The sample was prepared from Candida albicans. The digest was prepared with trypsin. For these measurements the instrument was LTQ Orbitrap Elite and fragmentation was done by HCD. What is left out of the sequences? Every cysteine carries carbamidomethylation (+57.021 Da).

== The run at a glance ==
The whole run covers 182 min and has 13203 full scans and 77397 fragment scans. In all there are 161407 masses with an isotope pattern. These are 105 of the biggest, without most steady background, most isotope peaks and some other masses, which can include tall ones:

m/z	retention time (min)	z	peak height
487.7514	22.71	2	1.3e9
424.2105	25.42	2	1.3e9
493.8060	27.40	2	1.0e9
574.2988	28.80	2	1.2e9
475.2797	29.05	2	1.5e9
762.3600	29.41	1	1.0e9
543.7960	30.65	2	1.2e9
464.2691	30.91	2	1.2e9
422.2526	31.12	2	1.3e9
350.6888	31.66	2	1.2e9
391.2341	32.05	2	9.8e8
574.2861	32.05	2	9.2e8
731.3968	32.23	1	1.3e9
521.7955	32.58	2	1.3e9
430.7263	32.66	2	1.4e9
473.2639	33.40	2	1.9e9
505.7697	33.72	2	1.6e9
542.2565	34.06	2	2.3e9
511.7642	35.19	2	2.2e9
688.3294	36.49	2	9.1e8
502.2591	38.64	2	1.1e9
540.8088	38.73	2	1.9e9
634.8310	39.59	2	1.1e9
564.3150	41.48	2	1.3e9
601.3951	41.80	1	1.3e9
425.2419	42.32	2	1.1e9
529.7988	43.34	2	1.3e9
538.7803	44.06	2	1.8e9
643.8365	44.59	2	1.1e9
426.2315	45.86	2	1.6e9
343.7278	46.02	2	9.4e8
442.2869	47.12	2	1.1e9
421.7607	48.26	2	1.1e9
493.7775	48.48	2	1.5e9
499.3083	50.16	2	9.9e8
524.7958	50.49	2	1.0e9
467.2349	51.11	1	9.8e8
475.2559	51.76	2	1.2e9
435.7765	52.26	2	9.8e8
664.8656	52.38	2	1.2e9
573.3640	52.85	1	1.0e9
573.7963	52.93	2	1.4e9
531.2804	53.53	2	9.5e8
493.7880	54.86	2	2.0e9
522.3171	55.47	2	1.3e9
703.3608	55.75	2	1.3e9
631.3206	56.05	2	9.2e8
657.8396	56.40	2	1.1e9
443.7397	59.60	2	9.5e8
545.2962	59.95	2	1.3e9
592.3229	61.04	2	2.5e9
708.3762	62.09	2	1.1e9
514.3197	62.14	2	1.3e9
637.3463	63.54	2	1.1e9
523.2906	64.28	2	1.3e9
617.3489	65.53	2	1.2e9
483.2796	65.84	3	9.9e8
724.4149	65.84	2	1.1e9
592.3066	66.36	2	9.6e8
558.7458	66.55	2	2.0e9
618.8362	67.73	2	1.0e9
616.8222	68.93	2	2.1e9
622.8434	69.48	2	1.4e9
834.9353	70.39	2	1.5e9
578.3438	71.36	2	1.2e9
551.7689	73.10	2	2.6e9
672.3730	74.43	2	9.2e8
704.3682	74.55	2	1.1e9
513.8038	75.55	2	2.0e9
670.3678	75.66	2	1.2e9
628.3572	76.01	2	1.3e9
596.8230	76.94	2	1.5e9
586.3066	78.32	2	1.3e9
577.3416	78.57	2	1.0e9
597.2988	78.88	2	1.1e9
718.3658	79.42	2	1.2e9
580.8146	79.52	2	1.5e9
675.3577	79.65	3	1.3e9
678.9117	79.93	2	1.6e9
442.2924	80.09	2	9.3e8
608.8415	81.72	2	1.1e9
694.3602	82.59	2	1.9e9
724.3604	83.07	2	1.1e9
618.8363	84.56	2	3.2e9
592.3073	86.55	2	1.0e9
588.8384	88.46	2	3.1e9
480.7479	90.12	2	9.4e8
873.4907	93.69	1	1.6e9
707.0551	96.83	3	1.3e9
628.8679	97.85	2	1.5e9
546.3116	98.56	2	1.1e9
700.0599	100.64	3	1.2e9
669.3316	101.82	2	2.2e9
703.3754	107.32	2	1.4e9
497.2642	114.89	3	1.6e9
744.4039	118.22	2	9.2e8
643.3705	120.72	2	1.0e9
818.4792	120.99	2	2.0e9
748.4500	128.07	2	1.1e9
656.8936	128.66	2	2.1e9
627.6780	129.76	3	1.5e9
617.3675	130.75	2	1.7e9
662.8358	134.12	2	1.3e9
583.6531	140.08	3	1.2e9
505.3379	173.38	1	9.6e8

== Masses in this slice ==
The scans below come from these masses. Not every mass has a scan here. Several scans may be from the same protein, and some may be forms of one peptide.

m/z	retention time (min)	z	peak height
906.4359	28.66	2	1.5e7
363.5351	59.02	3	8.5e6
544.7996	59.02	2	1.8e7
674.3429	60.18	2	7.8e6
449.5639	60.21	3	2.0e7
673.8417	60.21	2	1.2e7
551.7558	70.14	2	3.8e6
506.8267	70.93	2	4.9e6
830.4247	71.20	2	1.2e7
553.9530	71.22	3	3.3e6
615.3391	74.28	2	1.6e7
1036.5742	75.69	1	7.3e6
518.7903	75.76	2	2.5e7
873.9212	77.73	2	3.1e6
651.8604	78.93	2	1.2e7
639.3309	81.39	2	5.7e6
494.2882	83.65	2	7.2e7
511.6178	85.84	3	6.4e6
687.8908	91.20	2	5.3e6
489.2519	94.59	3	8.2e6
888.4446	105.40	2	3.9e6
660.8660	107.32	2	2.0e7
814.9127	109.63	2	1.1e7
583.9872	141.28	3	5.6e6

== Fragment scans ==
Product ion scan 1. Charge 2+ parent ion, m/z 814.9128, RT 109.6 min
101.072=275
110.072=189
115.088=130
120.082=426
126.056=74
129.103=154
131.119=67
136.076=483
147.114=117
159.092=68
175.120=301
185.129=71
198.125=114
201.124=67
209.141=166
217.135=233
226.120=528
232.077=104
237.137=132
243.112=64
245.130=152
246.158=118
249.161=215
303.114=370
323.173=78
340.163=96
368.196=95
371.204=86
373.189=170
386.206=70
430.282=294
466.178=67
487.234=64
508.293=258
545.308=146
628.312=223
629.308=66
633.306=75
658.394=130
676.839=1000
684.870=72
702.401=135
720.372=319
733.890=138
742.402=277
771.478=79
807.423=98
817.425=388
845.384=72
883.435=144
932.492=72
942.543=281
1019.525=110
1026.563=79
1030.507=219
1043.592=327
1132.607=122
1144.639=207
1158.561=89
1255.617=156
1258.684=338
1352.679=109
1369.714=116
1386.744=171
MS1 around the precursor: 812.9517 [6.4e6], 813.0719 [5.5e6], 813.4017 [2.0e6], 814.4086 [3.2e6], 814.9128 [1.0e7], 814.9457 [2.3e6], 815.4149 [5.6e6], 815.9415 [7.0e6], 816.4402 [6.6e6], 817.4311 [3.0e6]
Possible sequences:
  YIPPQFYPDGYLR 99%
Fragment matches: Imm-Q = 101.072; Imm-F = 120.082; Imm-Y = 136.076; y(1) = 175.120; a(2) = 249.161; internal PPQ = 323.173; internal PQF = 373.189; y(4) = 508.293; y(10)^2 = 628.312; internal PPQFY = 633.306; y(11)^2 = 676.839; y(6) = 720.372; y(7) = 883.435; y(8) = 1030.507; y(9) = 1158.561; y(10) = 1255.617; y(11) = 1352.679

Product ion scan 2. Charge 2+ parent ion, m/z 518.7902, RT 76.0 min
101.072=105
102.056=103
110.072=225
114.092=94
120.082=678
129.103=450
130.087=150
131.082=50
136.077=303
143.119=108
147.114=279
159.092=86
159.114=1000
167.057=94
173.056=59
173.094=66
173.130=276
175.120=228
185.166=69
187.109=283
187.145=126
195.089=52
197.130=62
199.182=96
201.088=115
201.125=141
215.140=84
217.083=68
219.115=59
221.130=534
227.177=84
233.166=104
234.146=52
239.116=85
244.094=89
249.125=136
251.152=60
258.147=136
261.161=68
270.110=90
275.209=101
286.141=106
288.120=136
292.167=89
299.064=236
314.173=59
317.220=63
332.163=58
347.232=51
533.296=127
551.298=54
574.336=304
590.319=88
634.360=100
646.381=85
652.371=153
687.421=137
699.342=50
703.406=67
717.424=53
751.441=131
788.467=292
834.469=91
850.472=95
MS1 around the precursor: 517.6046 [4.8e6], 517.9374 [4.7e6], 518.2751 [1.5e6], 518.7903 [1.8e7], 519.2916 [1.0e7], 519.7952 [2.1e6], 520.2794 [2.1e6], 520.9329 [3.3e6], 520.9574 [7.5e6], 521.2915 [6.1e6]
Possible sequences:
  SVFLNELSK 99%
Fragment matches: Imm-E = 102.056; Imm-F = 120.082; y(1)-H2O = 129.103; y(1)-NH3 = 130.087; y(1) = 147.114; a(2) = 159.114; b(2) = 187.109; y(2) = 234.146; y(3) = 347.232; y(5) = 590.319; y(6) = 703.406; y(7) = 850.472

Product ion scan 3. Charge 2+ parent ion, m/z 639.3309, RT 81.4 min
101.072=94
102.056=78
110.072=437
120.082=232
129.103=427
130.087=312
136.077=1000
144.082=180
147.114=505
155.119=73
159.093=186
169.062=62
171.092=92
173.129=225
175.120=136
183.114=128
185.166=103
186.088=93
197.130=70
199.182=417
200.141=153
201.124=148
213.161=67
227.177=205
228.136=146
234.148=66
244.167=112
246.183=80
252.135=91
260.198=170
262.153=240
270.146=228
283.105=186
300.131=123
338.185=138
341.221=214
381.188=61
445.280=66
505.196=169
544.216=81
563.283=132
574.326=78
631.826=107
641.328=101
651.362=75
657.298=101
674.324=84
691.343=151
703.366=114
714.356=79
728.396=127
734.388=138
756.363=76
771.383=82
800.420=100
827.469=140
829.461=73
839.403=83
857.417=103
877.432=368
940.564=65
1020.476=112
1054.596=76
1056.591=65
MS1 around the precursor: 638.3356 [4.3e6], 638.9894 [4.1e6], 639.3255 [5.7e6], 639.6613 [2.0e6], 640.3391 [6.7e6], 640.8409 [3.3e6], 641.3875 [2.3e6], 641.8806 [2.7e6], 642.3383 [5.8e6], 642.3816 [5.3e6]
Possible sequences:
  LSSIWQSVDSR 95%
Fragment matches: Imm-Q = 101.072; Imm-W = 159.093; a(2) = 173.129; y(1) = 175.120; b(2)-H2O = 183.114; b(2) = 201.124; y(2) = 262.153; b(3)-H2O = 270.146; y(5) = 563.283; y(6) = 691.343
Likely interfering peptide: TVHPIGEISDYEEAQVK, charge 3, m/z 638.99; its peaks: y(1) = 147.114; y(2) = 246.183; b(3) = 338.185; y(4) = 445.280; y(5) = 574.326; y(6) = 703.366; b(7) = 734.388

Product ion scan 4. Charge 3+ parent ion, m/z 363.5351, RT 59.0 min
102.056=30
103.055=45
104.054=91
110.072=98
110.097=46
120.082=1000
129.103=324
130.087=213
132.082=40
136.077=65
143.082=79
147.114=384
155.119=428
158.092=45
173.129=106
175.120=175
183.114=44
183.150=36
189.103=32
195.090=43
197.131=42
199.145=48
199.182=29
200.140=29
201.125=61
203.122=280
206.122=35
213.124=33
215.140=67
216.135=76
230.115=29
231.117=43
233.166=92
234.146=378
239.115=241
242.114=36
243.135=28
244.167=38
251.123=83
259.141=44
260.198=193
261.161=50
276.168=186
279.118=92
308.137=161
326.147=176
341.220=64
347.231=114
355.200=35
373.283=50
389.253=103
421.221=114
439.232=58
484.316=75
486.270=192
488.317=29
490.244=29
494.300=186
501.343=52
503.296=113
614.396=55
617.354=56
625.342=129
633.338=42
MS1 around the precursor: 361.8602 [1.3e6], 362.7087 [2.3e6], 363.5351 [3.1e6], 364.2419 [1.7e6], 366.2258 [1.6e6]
Possible sequences:
  THSIFNLTR 99%
Fragment matches: Imm-H = 110.072; Imm-F = 120.082; y(1)-NH3 = 158.092; y(1) = 175.120; b(2) = 239.115; y(2)-NH3 = 259.141; y(2) = 276.168; b(3)-H2O = 308.137; b(3) = 326.147; y(3) = 389.253; b(4)-H2O = 421.221; b(4) = 439.232; y(4)-NH3 = 486.270; y(4) = 503.296; y(5)-NH3 = 633.338

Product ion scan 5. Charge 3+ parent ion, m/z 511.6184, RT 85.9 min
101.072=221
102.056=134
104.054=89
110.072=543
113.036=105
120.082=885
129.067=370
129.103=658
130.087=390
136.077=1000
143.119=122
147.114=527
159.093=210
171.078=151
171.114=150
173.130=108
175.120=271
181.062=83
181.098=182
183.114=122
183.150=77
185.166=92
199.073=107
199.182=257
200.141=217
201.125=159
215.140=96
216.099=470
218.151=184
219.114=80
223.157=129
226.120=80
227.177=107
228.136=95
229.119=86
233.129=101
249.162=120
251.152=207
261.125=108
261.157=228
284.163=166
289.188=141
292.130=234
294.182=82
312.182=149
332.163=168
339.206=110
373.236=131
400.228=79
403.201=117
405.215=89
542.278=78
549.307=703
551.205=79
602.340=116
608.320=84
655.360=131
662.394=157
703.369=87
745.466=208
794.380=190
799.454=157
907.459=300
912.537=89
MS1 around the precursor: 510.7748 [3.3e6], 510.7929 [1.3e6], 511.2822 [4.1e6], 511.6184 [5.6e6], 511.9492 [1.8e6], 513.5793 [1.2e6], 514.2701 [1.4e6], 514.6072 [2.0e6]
Possible sequences:
  TNIYQIHIPYAAK isolated at M+1 99%
Fragment matches: Imm-Q = 101.072; Imm-H = 110.072; y(1)-H2O = 129.103; y(1)-NH3 = 130.087; Imm-Y = 136.077; y(1) = 147.114; b(2)-NH3 = 199.073; y(2)-H2O = 200.141; y(2)-NH3 = 201.125; b(2) = 216.099; y(2) = 218.151; y(3) = 289.188; internal PYA = 332.163; y(7)^2 = 400.228; internal PYAA = 403.201; internal IYQ = 405.215; internal YQIH = 542.278; y(5) = 549.307; y(10)^2 = 602.340; y(6) = 662.394; y(7) = 799.454; y(8) = 912.537

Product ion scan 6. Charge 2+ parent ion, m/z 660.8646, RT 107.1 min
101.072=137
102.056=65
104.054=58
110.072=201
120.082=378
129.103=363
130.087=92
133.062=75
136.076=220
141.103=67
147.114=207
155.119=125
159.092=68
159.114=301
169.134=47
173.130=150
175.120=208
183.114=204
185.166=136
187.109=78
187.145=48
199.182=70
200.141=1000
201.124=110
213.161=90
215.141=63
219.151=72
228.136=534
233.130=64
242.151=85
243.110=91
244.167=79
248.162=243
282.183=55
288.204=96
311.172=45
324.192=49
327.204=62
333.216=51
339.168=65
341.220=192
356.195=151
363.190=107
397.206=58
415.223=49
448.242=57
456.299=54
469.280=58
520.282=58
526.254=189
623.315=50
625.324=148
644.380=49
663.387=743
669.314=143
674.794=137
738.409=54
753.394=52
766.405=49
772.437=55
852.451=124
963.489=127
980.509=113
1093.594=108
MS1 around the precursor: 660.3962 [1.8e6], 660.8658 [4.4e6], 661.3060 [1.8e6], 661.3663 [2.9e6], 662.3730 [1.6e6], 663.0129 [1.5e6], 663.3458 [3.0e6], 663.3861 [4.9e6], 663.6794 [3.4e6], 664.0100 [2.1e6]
Possible sequences:
  NLIQNIVYDTK 99%
Fragment matches: Imm-Q = 101.072; y(1)-H2O = 129.103; y(1)-NH3 = 130.087; Imm-Y = 136.076; y(1) = 147.114; a(2) = 200.141; b(2) = 228.136; y(2) = 248.162; b(3)-NH3 = 324.192; internal NIV = 327.204; b(3) = 341.220; internal IQN = 356.195; y(3) = 363.190; b(4) = 469.280; y(4) = 526.254; y(5) = 625.324; y(6) = 738.409; y(7) = 852.451; y(8)-NH3 = 963.489; y(8) = 980.509; y(9) = 1093.594

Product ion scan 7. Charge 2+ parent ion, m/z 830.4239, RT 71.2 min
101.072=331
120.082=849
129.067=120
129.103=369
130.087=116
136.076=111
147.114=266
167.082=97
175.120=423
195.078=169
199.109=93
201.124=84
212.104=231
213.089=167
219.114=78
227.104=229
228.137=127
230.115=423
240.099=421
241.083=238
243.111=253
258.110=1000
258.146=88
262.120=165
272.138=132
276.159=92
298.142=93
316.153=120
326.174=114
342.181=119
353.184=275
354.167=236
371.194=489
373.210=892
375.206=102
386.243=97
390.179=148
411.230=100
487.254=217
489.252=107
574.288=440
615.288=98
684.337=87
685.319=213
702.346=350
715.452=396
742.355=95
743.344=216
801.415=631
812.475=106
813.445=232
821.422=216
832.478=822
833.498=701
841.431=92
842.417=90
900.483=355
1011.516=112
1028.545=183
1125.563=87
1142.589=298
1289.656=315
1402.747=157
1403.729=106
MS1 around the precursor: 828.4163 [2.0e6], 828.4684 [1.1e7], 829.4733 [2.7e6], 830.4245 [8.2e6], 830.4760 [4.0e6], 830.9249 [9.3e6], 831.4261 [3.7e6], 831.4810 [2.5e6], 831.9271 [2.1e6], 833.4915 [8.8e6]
Possible sequences:
  QEIFNQVVQSNPEK 99%
Fragment matches: a(1) = 101.072; Imm-F = 120.082; y(1)-H2O = 129.103; y(1)-NH3 = 130.087; y(1) = 147.114; internal PE-CO = 199.109; internal NP = 212.104; internal PE = 227.104; internal QV = 228.137; a(2) = 230.115; b(2)-H2O = 240.099; b(2)-NH3 = 241.083; internal NQ = 243.111; b(2) = 258.110; y(2)-H2O = 258.146; internal FN = 262.120; y(2) = 276.159; internal NQV = 342.181; b(3)-H2O = 353.184; b(3)-NH3 = 354.167; b(3) = 371.194; y(3) = 373.210; internal IFN = 375.206; internal FNQ = 390.179; y(4) = 487.254; internal FNQV = 489.252; y(5) = 574.288; b(5)-NH3 = 615.288; y(6)-H2O = 684.337; y(6)-NH3 = 685.319; y(6) = 702.346; b(6)-H2O = 742.355; b(6)-NH3 = 743.344; y(7) = 801.415; prec-H2O^2 = 821.422; b(7)-H2O = 841.431; b(7)-NH3 = 842.417; y(8) = 900.483; y(9)-NH3 = 1011.516; y(9) = 1028.545; y(10)-NH3 = 1125.563; y(10) = 1142.589; y(11) = 1289.656; y(12) = 1402.747

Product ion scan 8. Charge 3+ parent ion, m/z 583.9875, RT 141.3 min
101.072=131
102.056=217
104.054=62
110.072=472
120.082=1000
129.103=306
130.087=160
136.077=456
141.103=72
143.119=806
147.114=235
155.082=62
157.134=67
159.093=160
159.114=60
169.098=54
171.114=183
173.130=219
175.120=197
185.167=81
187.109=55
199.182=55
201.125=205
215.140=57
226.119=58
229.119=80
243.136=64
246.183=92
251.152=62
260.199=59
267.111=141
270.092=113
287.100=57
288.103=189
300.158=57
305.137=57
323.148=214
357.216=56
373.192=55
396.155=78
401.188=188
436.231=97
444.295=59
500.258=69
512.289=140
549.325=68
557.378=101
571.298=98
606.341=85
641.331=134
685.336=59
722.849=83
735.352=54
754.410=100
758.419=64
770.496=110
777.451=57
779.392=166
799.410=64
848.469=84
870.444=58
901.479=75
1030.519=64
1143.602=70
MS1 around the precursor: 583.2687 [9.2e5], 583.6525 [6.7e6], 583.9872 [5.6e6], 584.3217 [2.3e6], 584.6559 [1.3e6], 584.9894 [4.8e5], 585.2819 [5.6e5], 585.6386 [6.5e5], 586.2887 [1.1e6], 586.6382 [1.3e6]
Possible sequences: not identified

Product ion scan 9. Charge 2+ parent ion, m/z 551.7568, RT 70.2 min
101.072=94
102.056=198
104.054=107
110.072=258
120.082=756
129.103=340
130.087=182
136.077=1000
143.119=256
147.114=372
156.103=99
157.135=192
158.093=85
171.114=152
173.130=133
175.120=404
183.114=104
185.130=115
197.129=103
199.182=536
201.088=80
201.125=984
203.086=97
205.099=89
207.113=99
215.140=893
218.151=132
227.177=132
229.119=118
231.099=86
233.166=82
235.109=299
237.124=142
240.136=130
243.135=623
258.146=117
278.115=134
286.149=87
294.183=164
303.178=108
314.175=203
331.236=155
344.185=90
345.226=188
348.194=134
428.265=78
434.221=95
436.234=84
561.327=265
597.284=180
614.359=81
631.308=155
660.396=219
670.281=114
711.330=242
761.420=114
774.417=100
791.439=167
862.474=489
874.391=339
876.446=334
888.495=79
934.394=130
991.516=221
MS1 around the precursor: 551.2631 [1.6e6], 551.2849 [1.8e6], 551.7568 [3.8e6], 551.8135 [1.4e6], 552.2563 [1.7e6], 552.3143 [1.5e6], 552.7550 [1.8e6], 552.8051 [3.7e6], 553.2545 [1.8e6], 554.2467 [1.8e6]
Possible sequences:
  DIYNYMQR 99%
Fragment matches: Imm-Q = 101.072; Imm-M = 104.054; Imm-Y = 136.077; y(1)-NH3 = 158.093; y(1) = 175.120; a(2) = 201.125; b(2) = 229.119; y(2)-NH3 = 286.149; y(2) = 303.178; y(3) = 434.221; y(4) = 597.284; y(5) = 711.330; y(6) = 874.391

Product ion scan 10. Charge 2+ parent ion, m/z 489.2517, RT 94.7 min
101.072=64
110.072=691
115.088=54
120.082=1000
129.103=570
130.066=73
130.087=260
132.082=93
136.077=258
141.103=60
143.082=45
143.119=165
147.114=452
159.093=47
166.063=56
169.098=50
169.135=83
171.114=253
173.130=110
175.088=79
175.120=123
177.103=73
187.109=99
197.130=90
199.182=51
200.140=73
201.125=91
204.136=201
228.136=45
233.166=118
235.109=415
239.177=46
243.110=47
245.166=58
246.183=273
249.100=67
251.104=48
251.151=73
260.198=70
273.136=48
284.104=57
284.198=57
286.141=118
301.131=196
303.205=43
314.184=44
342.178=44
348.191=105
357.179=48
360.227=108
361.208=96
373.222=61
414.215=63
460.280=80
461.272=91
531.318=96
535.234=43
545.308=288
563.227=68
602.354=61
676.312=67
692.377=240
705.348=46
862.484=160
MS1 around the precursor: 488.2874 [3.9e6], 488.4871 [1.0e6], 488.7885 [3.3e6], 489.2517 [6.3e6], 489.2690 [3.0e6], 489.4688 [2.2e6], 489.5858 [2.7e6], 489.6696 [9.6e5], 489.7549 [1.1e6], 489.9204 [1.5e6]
Possible sequences: unidentified

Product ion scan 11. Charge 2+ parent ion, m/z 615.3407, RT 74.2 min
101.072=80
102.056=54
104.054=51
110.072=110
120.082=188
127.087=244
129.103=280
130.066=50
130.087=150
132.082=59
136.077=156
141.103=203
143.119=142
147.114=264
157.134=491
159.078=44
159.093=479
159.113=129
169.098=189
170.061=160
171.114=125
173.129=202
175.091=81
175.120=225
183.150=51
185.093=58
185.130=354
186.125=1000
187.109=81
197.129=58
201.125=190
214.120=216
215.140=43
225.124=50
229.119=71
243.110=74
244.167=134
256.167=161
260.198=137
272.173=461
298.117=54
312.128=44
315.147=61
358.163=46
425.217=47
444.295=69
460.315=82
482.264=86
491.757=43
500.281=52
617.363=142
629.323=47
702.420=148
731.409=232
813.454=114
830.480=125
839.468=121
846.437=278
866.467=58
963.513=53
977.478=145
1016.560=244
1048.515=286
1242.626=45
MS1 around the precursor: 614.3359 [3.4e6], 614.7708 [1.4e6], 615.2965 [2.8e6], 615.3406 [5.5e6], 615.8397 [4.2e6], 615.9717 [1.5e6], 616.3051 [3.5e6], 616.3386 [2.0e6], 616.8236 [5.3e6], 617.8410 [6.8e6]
Possible sequences:
  NVWQNQSILK 99%
Fragment matches: Imm-Q = 101.072; y(1)-H2O = 129.103; y(1)-NH3 = 130.087; y(1) = 147.114; Imm-W = 159.093; a(2) = 186.125; b(2) = 214.120; y(2) = 260.198; y(4) = 460.315; y(6) = 702.420; y(7)-NH3 = 813.454; y(7) = 830.480; y(8) = 1016.560

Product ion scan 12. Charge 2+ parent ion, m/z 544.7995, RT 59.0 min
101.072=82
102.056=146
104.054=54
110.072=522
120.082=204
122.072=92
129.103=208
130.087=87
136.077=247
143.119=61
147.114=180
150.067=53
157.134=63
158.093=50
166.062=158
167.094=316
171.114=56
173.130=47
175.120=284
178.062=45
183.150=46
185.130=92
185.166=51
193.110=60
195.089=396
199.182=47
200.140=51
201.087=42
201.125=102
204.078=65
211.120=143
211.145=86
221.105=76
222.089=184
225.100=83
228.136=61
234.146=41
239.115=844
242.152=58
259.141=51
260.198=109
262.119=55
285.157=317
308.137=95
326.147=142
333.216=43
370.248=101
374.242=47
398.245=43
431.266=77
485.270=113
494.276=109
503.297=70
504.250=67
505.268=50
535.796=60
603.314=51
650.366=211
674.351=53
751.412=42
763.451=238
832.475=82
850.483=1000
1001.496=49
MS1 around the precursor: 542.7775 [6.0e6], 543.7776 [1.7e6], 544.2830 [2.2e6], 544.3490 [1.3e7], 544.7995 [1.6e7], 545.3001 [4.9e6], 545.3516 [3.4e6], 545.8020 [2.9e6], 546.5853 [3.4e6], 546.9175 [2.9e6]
Same neutral mass as scan 4, in a different charge state and at about the same time. Recurring here: scan 4's b(2), b(3), y(1) and y(4).
Possible sequences:
  THSIFNLTR 99%
Fragment matches: Imm-H = 110.072; Imm-F = 120.082; y(1)-NH3 = 158.093; internal SI-CO = 173.130; y(1) = 175.120; internal NL-CO = 200.140; internal SI = 201.125; a(2) = 211.120; b(2)-H2O = 221.105; internal HS = 225.100; internal NL = 228.136; b(2) = 239.115; y(2)-NH3 = 259.141; internal FN = 262.119; b(3)-H2O = 308.137; b(3) = 326.147; y(8)-H2O^2 = 485.270; y(8)^2 = 494.276; y(4) = 503.297; prec-H2O^2 = 535.796; y(5) = 650.366; y(6) = 763.451; y(7)-H2O = 832.475; y(7) = 850.483

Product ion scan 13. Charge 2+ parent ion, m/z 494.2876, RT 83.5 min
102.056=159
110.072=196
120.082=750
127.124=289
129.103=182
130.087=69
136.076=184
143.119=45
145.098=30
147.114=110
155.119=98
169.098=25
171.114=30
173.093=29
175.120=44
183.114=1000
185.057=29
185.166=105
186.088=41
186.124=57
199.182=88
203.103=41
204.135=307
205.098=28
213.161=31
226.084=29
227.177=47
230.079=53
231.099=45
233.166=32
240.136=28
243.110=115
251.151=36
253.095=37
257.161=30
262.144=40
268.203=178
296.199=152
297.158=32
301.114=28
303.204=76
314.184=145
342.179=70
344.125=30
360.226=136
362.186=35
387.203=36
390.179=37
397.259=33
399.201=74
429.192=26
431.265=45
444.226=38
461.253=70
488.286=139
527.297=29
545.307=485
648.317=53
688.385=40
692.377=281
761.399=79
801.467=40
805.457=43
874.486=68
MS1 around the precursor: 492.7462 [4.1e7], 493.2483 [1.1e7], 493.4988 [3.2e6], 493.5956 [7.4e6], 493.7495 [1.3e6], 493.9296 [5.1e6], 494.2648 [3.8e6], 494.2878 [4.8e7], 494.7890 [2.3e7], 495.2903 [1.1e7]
Possible sequences:
  LLLCALER 80%
Fragment matches: Imm-E = 102.056; y(1) = 175.120; a(2) = 199.182; b(2) = 227.177; y(4) = 488.286; y(5) = 648.317; y(6) = 761.399; y(7) = 874.486

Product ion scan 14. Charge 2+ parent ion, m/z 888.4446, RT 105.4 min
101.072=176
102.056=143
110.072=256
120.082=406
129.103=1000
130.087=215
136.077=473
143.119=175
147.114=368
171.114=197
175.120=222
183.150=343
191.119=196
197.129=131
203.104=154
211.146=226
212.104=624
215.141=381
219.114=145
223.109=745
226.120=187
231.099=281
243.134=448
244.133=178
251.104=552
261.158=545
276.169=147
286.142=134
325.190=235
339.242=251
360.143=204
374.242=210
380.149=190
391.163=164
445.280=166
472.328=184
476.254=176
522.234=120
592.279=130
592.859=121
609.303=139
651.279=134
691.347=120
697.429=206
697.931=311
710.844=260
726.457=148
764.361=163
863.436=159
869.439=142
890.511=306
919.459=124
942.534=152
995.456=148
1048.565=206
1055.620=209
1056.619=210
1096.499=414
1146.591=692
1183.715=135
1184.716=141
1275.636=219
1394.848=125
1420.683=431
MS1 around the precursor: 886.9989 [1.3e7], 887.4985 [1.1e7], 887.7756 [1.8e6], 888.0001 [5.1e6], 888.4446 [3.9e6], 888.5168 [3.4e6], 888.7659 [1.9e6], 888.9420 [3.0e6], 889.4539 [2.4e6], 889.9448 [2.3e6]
Possible sequences:
  ELLPNITQEEGFETR 99%
Fragment matches: Imm-Q = 101.072; a(1) = 102.056; Imm-F = 120.082; y(1) = 175.120; a(2) = 215.141; b(2) = 243.134; y(2) = 276.169; y(5)-NH3 = 592.279; y(5) = 609.303; y(12)^2 = 710.844; y(8) = 995.456; y(9) = 1096.499; y(12) = 1420.683
Likely interfering peptide: SYEPIKLDTPLAALNK, charge 2, m/z 887.00; its peaks: y(1) = 147.114; b(2) = 251.104; y(2) = 261.158; y(3) = 374.242; b(3) = 380.149; y(4) = 445.280; y(7) = 726.457; y(9) = 942.534; y(10) = 1055.620; y(11) = 1183.715

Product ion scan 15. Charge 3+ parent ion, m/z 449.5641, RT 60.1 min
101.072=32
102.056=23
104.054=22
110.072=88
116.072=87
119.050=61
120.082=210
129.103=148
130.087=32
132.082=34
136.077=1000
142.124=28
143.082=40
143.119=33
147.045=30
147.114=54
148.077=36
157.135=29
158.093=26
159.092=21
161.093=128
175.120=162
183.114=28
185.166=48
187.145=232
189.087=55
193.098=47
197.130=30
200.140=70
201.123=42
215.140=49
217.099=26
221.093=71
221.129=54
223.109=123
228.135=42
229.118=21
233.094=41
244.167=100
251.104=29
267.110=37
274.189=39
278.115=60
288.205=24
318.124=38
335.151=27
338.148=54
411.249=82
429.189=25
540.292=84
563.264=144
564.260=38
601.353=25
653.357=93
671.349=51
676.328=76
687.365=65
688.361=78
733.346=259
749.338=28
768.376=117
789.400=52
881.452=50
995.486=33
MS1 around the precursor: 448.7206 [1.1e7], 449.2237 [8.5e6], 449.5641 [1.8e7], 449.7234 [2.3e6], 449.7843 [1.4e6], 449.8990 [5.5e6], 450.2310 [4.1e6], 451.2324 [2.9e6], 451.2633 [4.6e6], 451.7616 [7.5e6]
Possible sequences:
  TSYNLDIEHVR 99%
Fragment matches: Imm-E = 102.056; Imm-H = 110.072; Imm-Y = 136.077; y(1)-NH3 = 158.093; a(2) = 161.093; y(1) = 175.120; b(2) = 189.087; y(2) = 274.189; y(3) = 411.249; y(4) = 540.292

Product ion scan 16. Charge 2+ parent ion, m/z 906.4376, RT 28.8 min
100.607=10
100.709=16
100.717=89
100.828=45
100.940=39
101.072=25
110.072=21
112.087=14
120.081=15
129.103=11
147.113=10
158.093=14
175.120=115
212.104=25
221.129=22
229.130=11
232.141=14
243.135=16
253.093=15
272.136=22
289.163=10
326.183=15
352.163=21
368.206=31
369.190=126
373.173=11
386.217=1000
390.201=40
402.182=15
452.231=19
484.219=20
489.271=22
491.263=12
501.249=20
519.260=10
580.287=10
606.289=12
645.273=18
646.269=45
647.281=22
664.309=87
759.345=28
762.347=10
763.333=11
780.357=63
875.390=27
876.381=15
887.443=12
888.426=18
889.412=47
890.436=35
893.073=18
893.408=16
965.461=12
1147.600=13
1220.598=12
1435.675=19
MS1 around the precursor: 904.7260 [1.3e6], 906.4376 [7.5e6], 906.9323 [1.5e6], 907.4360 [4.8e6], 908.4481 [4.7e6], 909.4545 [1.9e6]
Possible sequences:
  TFQSQQQQQQQGYGR 60%
  EAATATMTKSTETIDNK 5%
Different peptides fit this precursor.
Fragment matches for the leading candidate: Imm-Q = 101.072; Imm-R-NH3 = 112.087; Imm-F = 120.081; y(1)-NH3 = 158.093; y(1) = 175.120; a(2) = 221.129; y(2) = 232.141; y(4) = 452.231; y(5) = 580.287; y(10) = 1220.598; y(12) = 1435.675

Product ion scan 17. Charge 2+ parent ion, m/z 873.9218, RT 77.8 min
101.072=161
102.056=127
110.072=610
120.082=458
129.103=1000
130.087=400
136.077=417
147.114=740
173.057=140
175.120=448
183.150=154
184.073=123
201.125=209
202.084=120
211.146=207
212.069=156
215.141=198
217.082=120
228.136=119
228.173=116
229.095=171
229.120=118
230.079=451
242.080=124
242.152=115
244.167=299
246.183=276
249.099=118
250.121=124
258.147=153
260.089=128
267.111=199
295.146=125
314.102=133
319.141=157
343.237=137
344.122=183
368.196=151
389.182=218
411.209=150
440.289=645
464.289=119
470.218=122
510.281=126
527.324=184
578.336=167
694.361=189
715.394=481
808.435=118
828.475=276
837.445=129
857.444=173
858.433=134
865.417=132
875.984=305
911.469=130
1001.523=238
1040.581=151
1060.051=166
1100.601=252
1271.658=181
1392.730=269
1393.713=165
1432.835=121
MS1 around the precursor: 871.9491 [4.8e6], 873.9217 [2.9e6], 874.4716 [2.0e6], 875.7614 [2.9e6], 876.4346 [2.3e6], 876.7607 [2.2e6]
Possible sequences:
  DGSSEDNTLIHNAFVK 99%
Fragment matches: Imm-E = 102.056; Imm-H = 110.072; Imm-F = 120.082; y(1)-H2O = 129.103; y(1)-NH3 = 130.087; y(1) = 147.114; b(2) = 173.057; y(2)-H2O = 228.173; b(3)-H2O = 242.080; y(2) = 246.183; b(3) = 260.089; y(4) = 464.289; internal HNAF = 470.218; y(5) = 578.336; y(6) = 715.394; y(7) = 828.475; prec-NH3^2 = 865.417

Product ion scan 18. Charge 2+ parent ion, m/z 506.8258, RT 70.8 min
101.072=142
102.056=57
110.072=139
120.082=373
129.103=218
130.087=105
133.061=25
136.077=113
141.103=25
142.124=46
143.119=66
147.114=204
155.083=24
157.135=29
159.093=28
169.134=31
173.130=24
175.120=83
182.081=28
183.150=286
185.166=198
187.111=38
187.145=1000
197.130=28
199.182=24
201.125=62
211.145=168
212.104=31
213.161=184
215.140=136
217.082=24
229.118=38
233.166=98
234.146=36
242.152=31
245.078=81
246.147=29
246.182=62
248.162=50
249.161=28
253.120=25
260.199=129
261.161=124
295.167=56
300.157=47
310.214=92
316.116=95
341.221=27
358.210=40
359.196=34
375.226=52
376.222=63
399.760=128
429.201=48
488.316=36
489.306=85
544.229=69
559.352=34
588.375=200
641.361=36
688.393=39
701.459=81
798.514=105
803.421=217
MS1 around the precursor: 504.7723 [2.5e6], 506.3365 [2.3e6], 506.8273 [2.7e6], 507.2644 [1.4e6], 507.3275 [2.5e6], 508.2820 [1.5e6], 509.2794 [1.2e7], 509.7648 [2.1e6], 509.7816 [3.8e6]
Possible sequences:
  TLPIVIQTK 99%
Fragment matches: Imm-Q = 101.072; y(1)-H2O = 129.103; y(1)-NH3 = 130.087; y(1) = 147.114; a(2) = 187.145; b(2)-H2O = 197.130; b(2) = 215.140; y(2) = 248.162; internal PIV = 310.214; internal VIQ = 341.221; y(3)-H2O = 358.210; y(3)-NH3 = 359.196; y(3) = 376.222; y(7)^2 = 399.760; y(4) = 489.306; y(5) = 588.375; y(6) = 701.459; y(7) = 798.514

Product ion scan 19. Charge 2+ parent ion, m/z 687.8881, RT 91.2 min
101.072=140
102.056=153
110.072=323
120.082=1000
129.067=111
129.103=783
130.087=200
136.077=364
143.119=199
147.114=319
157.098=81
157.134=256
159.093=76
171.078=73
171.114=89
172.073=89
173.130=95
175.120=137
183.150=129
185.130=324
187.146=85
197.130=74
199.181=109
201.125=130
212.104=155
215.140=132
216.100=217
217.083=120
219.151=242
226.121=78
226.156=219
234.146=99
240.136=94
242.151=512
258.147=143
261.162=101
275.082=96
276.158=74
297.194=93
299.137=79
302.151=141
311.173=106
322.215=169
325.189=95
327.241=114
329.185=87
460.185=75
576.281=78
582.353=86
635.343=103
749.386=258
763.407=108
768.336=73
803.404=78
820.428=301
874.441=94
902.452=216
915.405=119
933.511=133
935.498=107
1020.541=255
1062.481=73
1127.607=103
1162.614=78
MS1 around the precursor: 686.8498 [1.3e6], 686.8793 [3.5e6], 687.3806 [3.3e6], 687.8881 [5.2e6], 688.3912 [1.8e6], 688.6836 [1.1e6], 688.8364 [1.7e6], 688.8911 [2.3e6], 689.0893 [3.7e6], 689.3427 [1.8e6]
Possible sequences:
  LAGLSLAGGPYVEK 99%
Fragment matches: Imm-E = 102.056; y(1)-H2O = 129.103; y(1)-NH3 = 130.087; Imm-Y = 136.077; y(1) = 147.114; a(2) = 157.134; b(2) = 185.130; internal GGP = 212.104; b(3) = 242.151; y(2)-H2O = 258.147; y(2) = 276.158; internal AGLS = 329.185; y(5) = 635.343; y(7) = 749.386; y(8)-NH3 = 803.404; y(8) = 820.428; y(9) = 933.511; y(10) = 1020.541

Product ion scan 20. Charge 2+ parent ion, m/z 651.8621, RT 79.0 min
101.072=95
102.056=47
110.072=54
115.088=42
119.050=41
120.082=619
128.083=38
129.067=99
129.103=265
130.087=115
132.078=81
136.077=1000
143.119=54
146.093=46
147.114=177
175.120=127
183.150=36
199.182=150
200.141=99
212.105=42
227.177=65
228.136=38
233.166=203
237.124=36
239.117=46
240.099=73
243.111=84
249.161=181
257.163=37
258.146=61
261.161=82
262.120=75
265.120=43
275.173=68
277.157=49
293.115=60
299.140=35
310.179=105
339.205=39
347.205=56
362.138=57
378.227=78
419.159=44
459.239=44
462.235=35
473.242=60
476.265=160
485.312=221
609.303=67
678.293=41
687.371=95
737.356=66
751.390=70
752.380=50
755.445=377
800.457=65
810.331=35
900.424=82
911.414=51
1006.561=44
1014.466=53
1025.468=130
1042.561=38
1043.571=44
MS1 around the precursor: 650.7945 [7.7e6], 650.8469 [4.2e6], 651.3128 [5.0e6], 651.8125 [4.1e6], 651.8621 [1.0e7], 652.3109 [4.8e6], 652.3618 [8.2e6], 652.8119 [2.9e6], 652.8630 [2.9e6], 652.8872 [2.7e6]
Possible sequences:
  LFNQISDPIQK 99%
Fragment matches: Imm-Q = 101.072; Imm-F = 120.082; y(1)-H2O = 129.103; y(1)-NH3 = 130.087; y(1) = 147.114; a(2) = 233.166; y(2)-H2O = 257.163; y(2)-NH3 = 258.146; b(2) = 261.161; y(2) = 275.173; internal PIQ = 339.205; y(4) = 485.312; y(6) = 687.371; y(7) = 800.457; y(9) = 1042.561; y(9) iso1 = 1043.571
Likely interfering peptide: AAFNYQFDATR, charge 2, m/z 652.31; its peaks: y(1) = 175.120; y(3) = 347.205; y(4) = 462.235; y(5) = 609.303; y(7) = 900.424; y(8) = 1014.466

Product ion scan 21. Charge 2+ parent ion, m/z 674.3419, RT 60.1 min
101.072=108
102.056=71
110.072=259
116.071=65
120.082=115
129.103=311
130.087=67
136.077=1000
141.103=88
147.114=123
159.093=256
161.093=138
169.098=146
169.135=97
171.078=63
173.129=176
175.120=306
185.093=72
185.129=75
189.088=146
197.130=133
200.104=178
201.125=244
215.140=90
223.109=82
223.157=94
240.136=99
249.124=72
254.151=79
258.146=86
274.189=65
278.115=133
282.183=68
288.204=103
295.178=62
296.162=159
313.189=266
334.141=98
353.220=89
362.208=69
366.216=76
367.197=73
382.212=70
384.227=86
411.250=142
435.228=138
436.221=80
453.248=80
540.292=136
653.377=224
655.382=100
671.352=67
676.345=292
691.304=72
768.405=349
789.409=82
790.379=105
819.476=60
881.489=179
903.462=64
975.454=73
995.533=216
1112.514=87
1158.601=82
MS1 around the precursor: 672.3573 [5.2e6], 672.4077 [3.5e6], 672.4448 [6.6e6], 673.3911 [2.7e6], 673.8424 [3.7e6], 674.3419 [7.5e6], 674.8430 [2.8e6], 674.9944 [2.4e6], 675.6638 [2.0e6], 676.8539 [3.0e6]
Possible sequences:
  TSYNLDIEHVR isolated at M+1 99%
Fragment matches: Imm-E = 102.056; Imm-H = 110.072; Imm-Y = 136.077; a(2) = 161.093; b(2)-H2O = 171.078; y(1) = 175.120; b(2) = 189.088; y(2) = 274.189; b(3)-H2O = 334.141; y(3) = 411.250; y(4) = 540.292; y(5) = 653.377; y(6) = 768.405; y(7) = 881.489; y(8) = 995.533; y(9) = 1158.601

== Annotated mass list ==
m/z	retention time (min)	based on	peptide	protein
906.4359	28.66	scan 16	TFQSQQQQQQQGYGR (uncertain)	MSO1, if the peptide is right
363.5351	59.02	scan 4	THSIFNLTR	Pentamidine resistance factor, mitochondrial (A0A8H6C4T4)
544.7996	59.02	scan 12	THSIFNLTR	Pentamidine resistance factor, mitochondrial (A0A8H6C4T4)
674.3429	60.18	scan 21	TSYNLDIEHVR isolated at M+1	Pentamidine resistance factor, mitochondrial (A0A8H6C4T4)
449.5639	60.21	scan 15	TSYNLDIEHVR	Pentamidine resistance factor, mitochondrial (A0A8H6C4T4)
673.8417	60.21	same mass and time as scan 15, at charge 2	TSYNLDIEHVR	Pentamidine resistance factor, mitochondrial (A0A8H6C4T4)
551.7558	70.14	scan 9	DIYNYMQR	DNA-directed RNA polymerase subunit beta (Q5A8Y5)
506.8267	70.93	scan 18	TLPIVIQTK	Pentamidine resistance factor, mitochondrial (A0A8H6C4T4)
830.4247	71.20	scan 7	QEIFNQVVQSNPEK	Pentamidine resistance factor, mitochondrial (A0A8H6C4T4)
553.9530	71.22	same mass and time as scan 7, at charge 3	QEIFNQVVQSNPEK	Pentamidine resistance factor, mitochondrial (A0A8H6C4T4)
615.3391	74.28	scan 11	NVWQNQSILK	Pentamidine resistance factor, mitochondrial (A0A8H6C4T4)
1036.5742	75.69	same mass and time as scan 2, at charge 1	SVFLNELSK	Pentamidine resistance factor, mitochondrial (A0A8H6C4T4)
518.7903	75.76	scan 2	SVFLNELSK	Pentamidine resistance factor, mitochondrial (A0A8H6C4T4)
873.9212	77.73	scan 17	DGSSEDNTLIHNAFVK	MSO1
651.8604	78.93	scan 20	LFNQISDPIQK	Pentamidine resistance factor, mitochondrial (A0A8H6C4T4)
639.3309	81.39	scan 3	LSSIWQSVDSR	Pentamidine resistance factor, mitochondrial (A0A8H6C4T4)
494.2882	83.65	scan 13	LLLCALER (uncertain)	DNA-directed RNA polymerase subunit beta (Q5A8Y5), if the peptide is right
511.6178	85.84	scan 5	TNIYQIHIPYAAK isolated at M+1	DNA-directed RNA polymerase subunit beta (Q5A8Y5)
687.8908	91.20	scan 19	LAGLSLAGGPYVEK	MSO1
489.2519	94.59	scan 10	unlabelled	-
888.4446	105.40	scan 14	ELLPNITQEEGFETR	DNA-directed RNA polymerase subunit beta (Q5A8Y5)
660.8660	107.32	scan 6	NLIQNIVYDTK	Pentamidine resistance factor, mitochondrial (A0A8H6C4T4)
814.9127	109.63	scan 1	YIPPQFYPDGYLR	Pentamidine resistance factor, mitochondrial (A0A8H6C4T4)
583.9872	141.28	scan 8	unlabelled	-

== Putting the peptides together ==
- Scans 1, 2, 3, 4, 6, 7, 11, 12, 15, 18, 20 and 21: 10 peptides of Pentamidine resistance factor, mitochondrial (FOB64_000384, A0A8H6C4T4). These scans cover residues 15-23, 27-37, 44-66, 93-102, 164-172, 254-264, 276-288 and 330-351 of its 399 residues.
- Scans 5, 9 and 14: 3 peptides of DNA-directed RNA polymerase subunit beta (CAALFM_C101590CA, Q5A8Y5). These scans cover residues 354-368, 422-429 and 1196-1208 of its 1234 residues. Scan 13 may belong here too.
- Scans 17 and 19: 2 peptides of Mso1p (MSO1, Q5A3M2). These scans cover residues 22-51 of its 169 residues. Scan 16 may belong here too.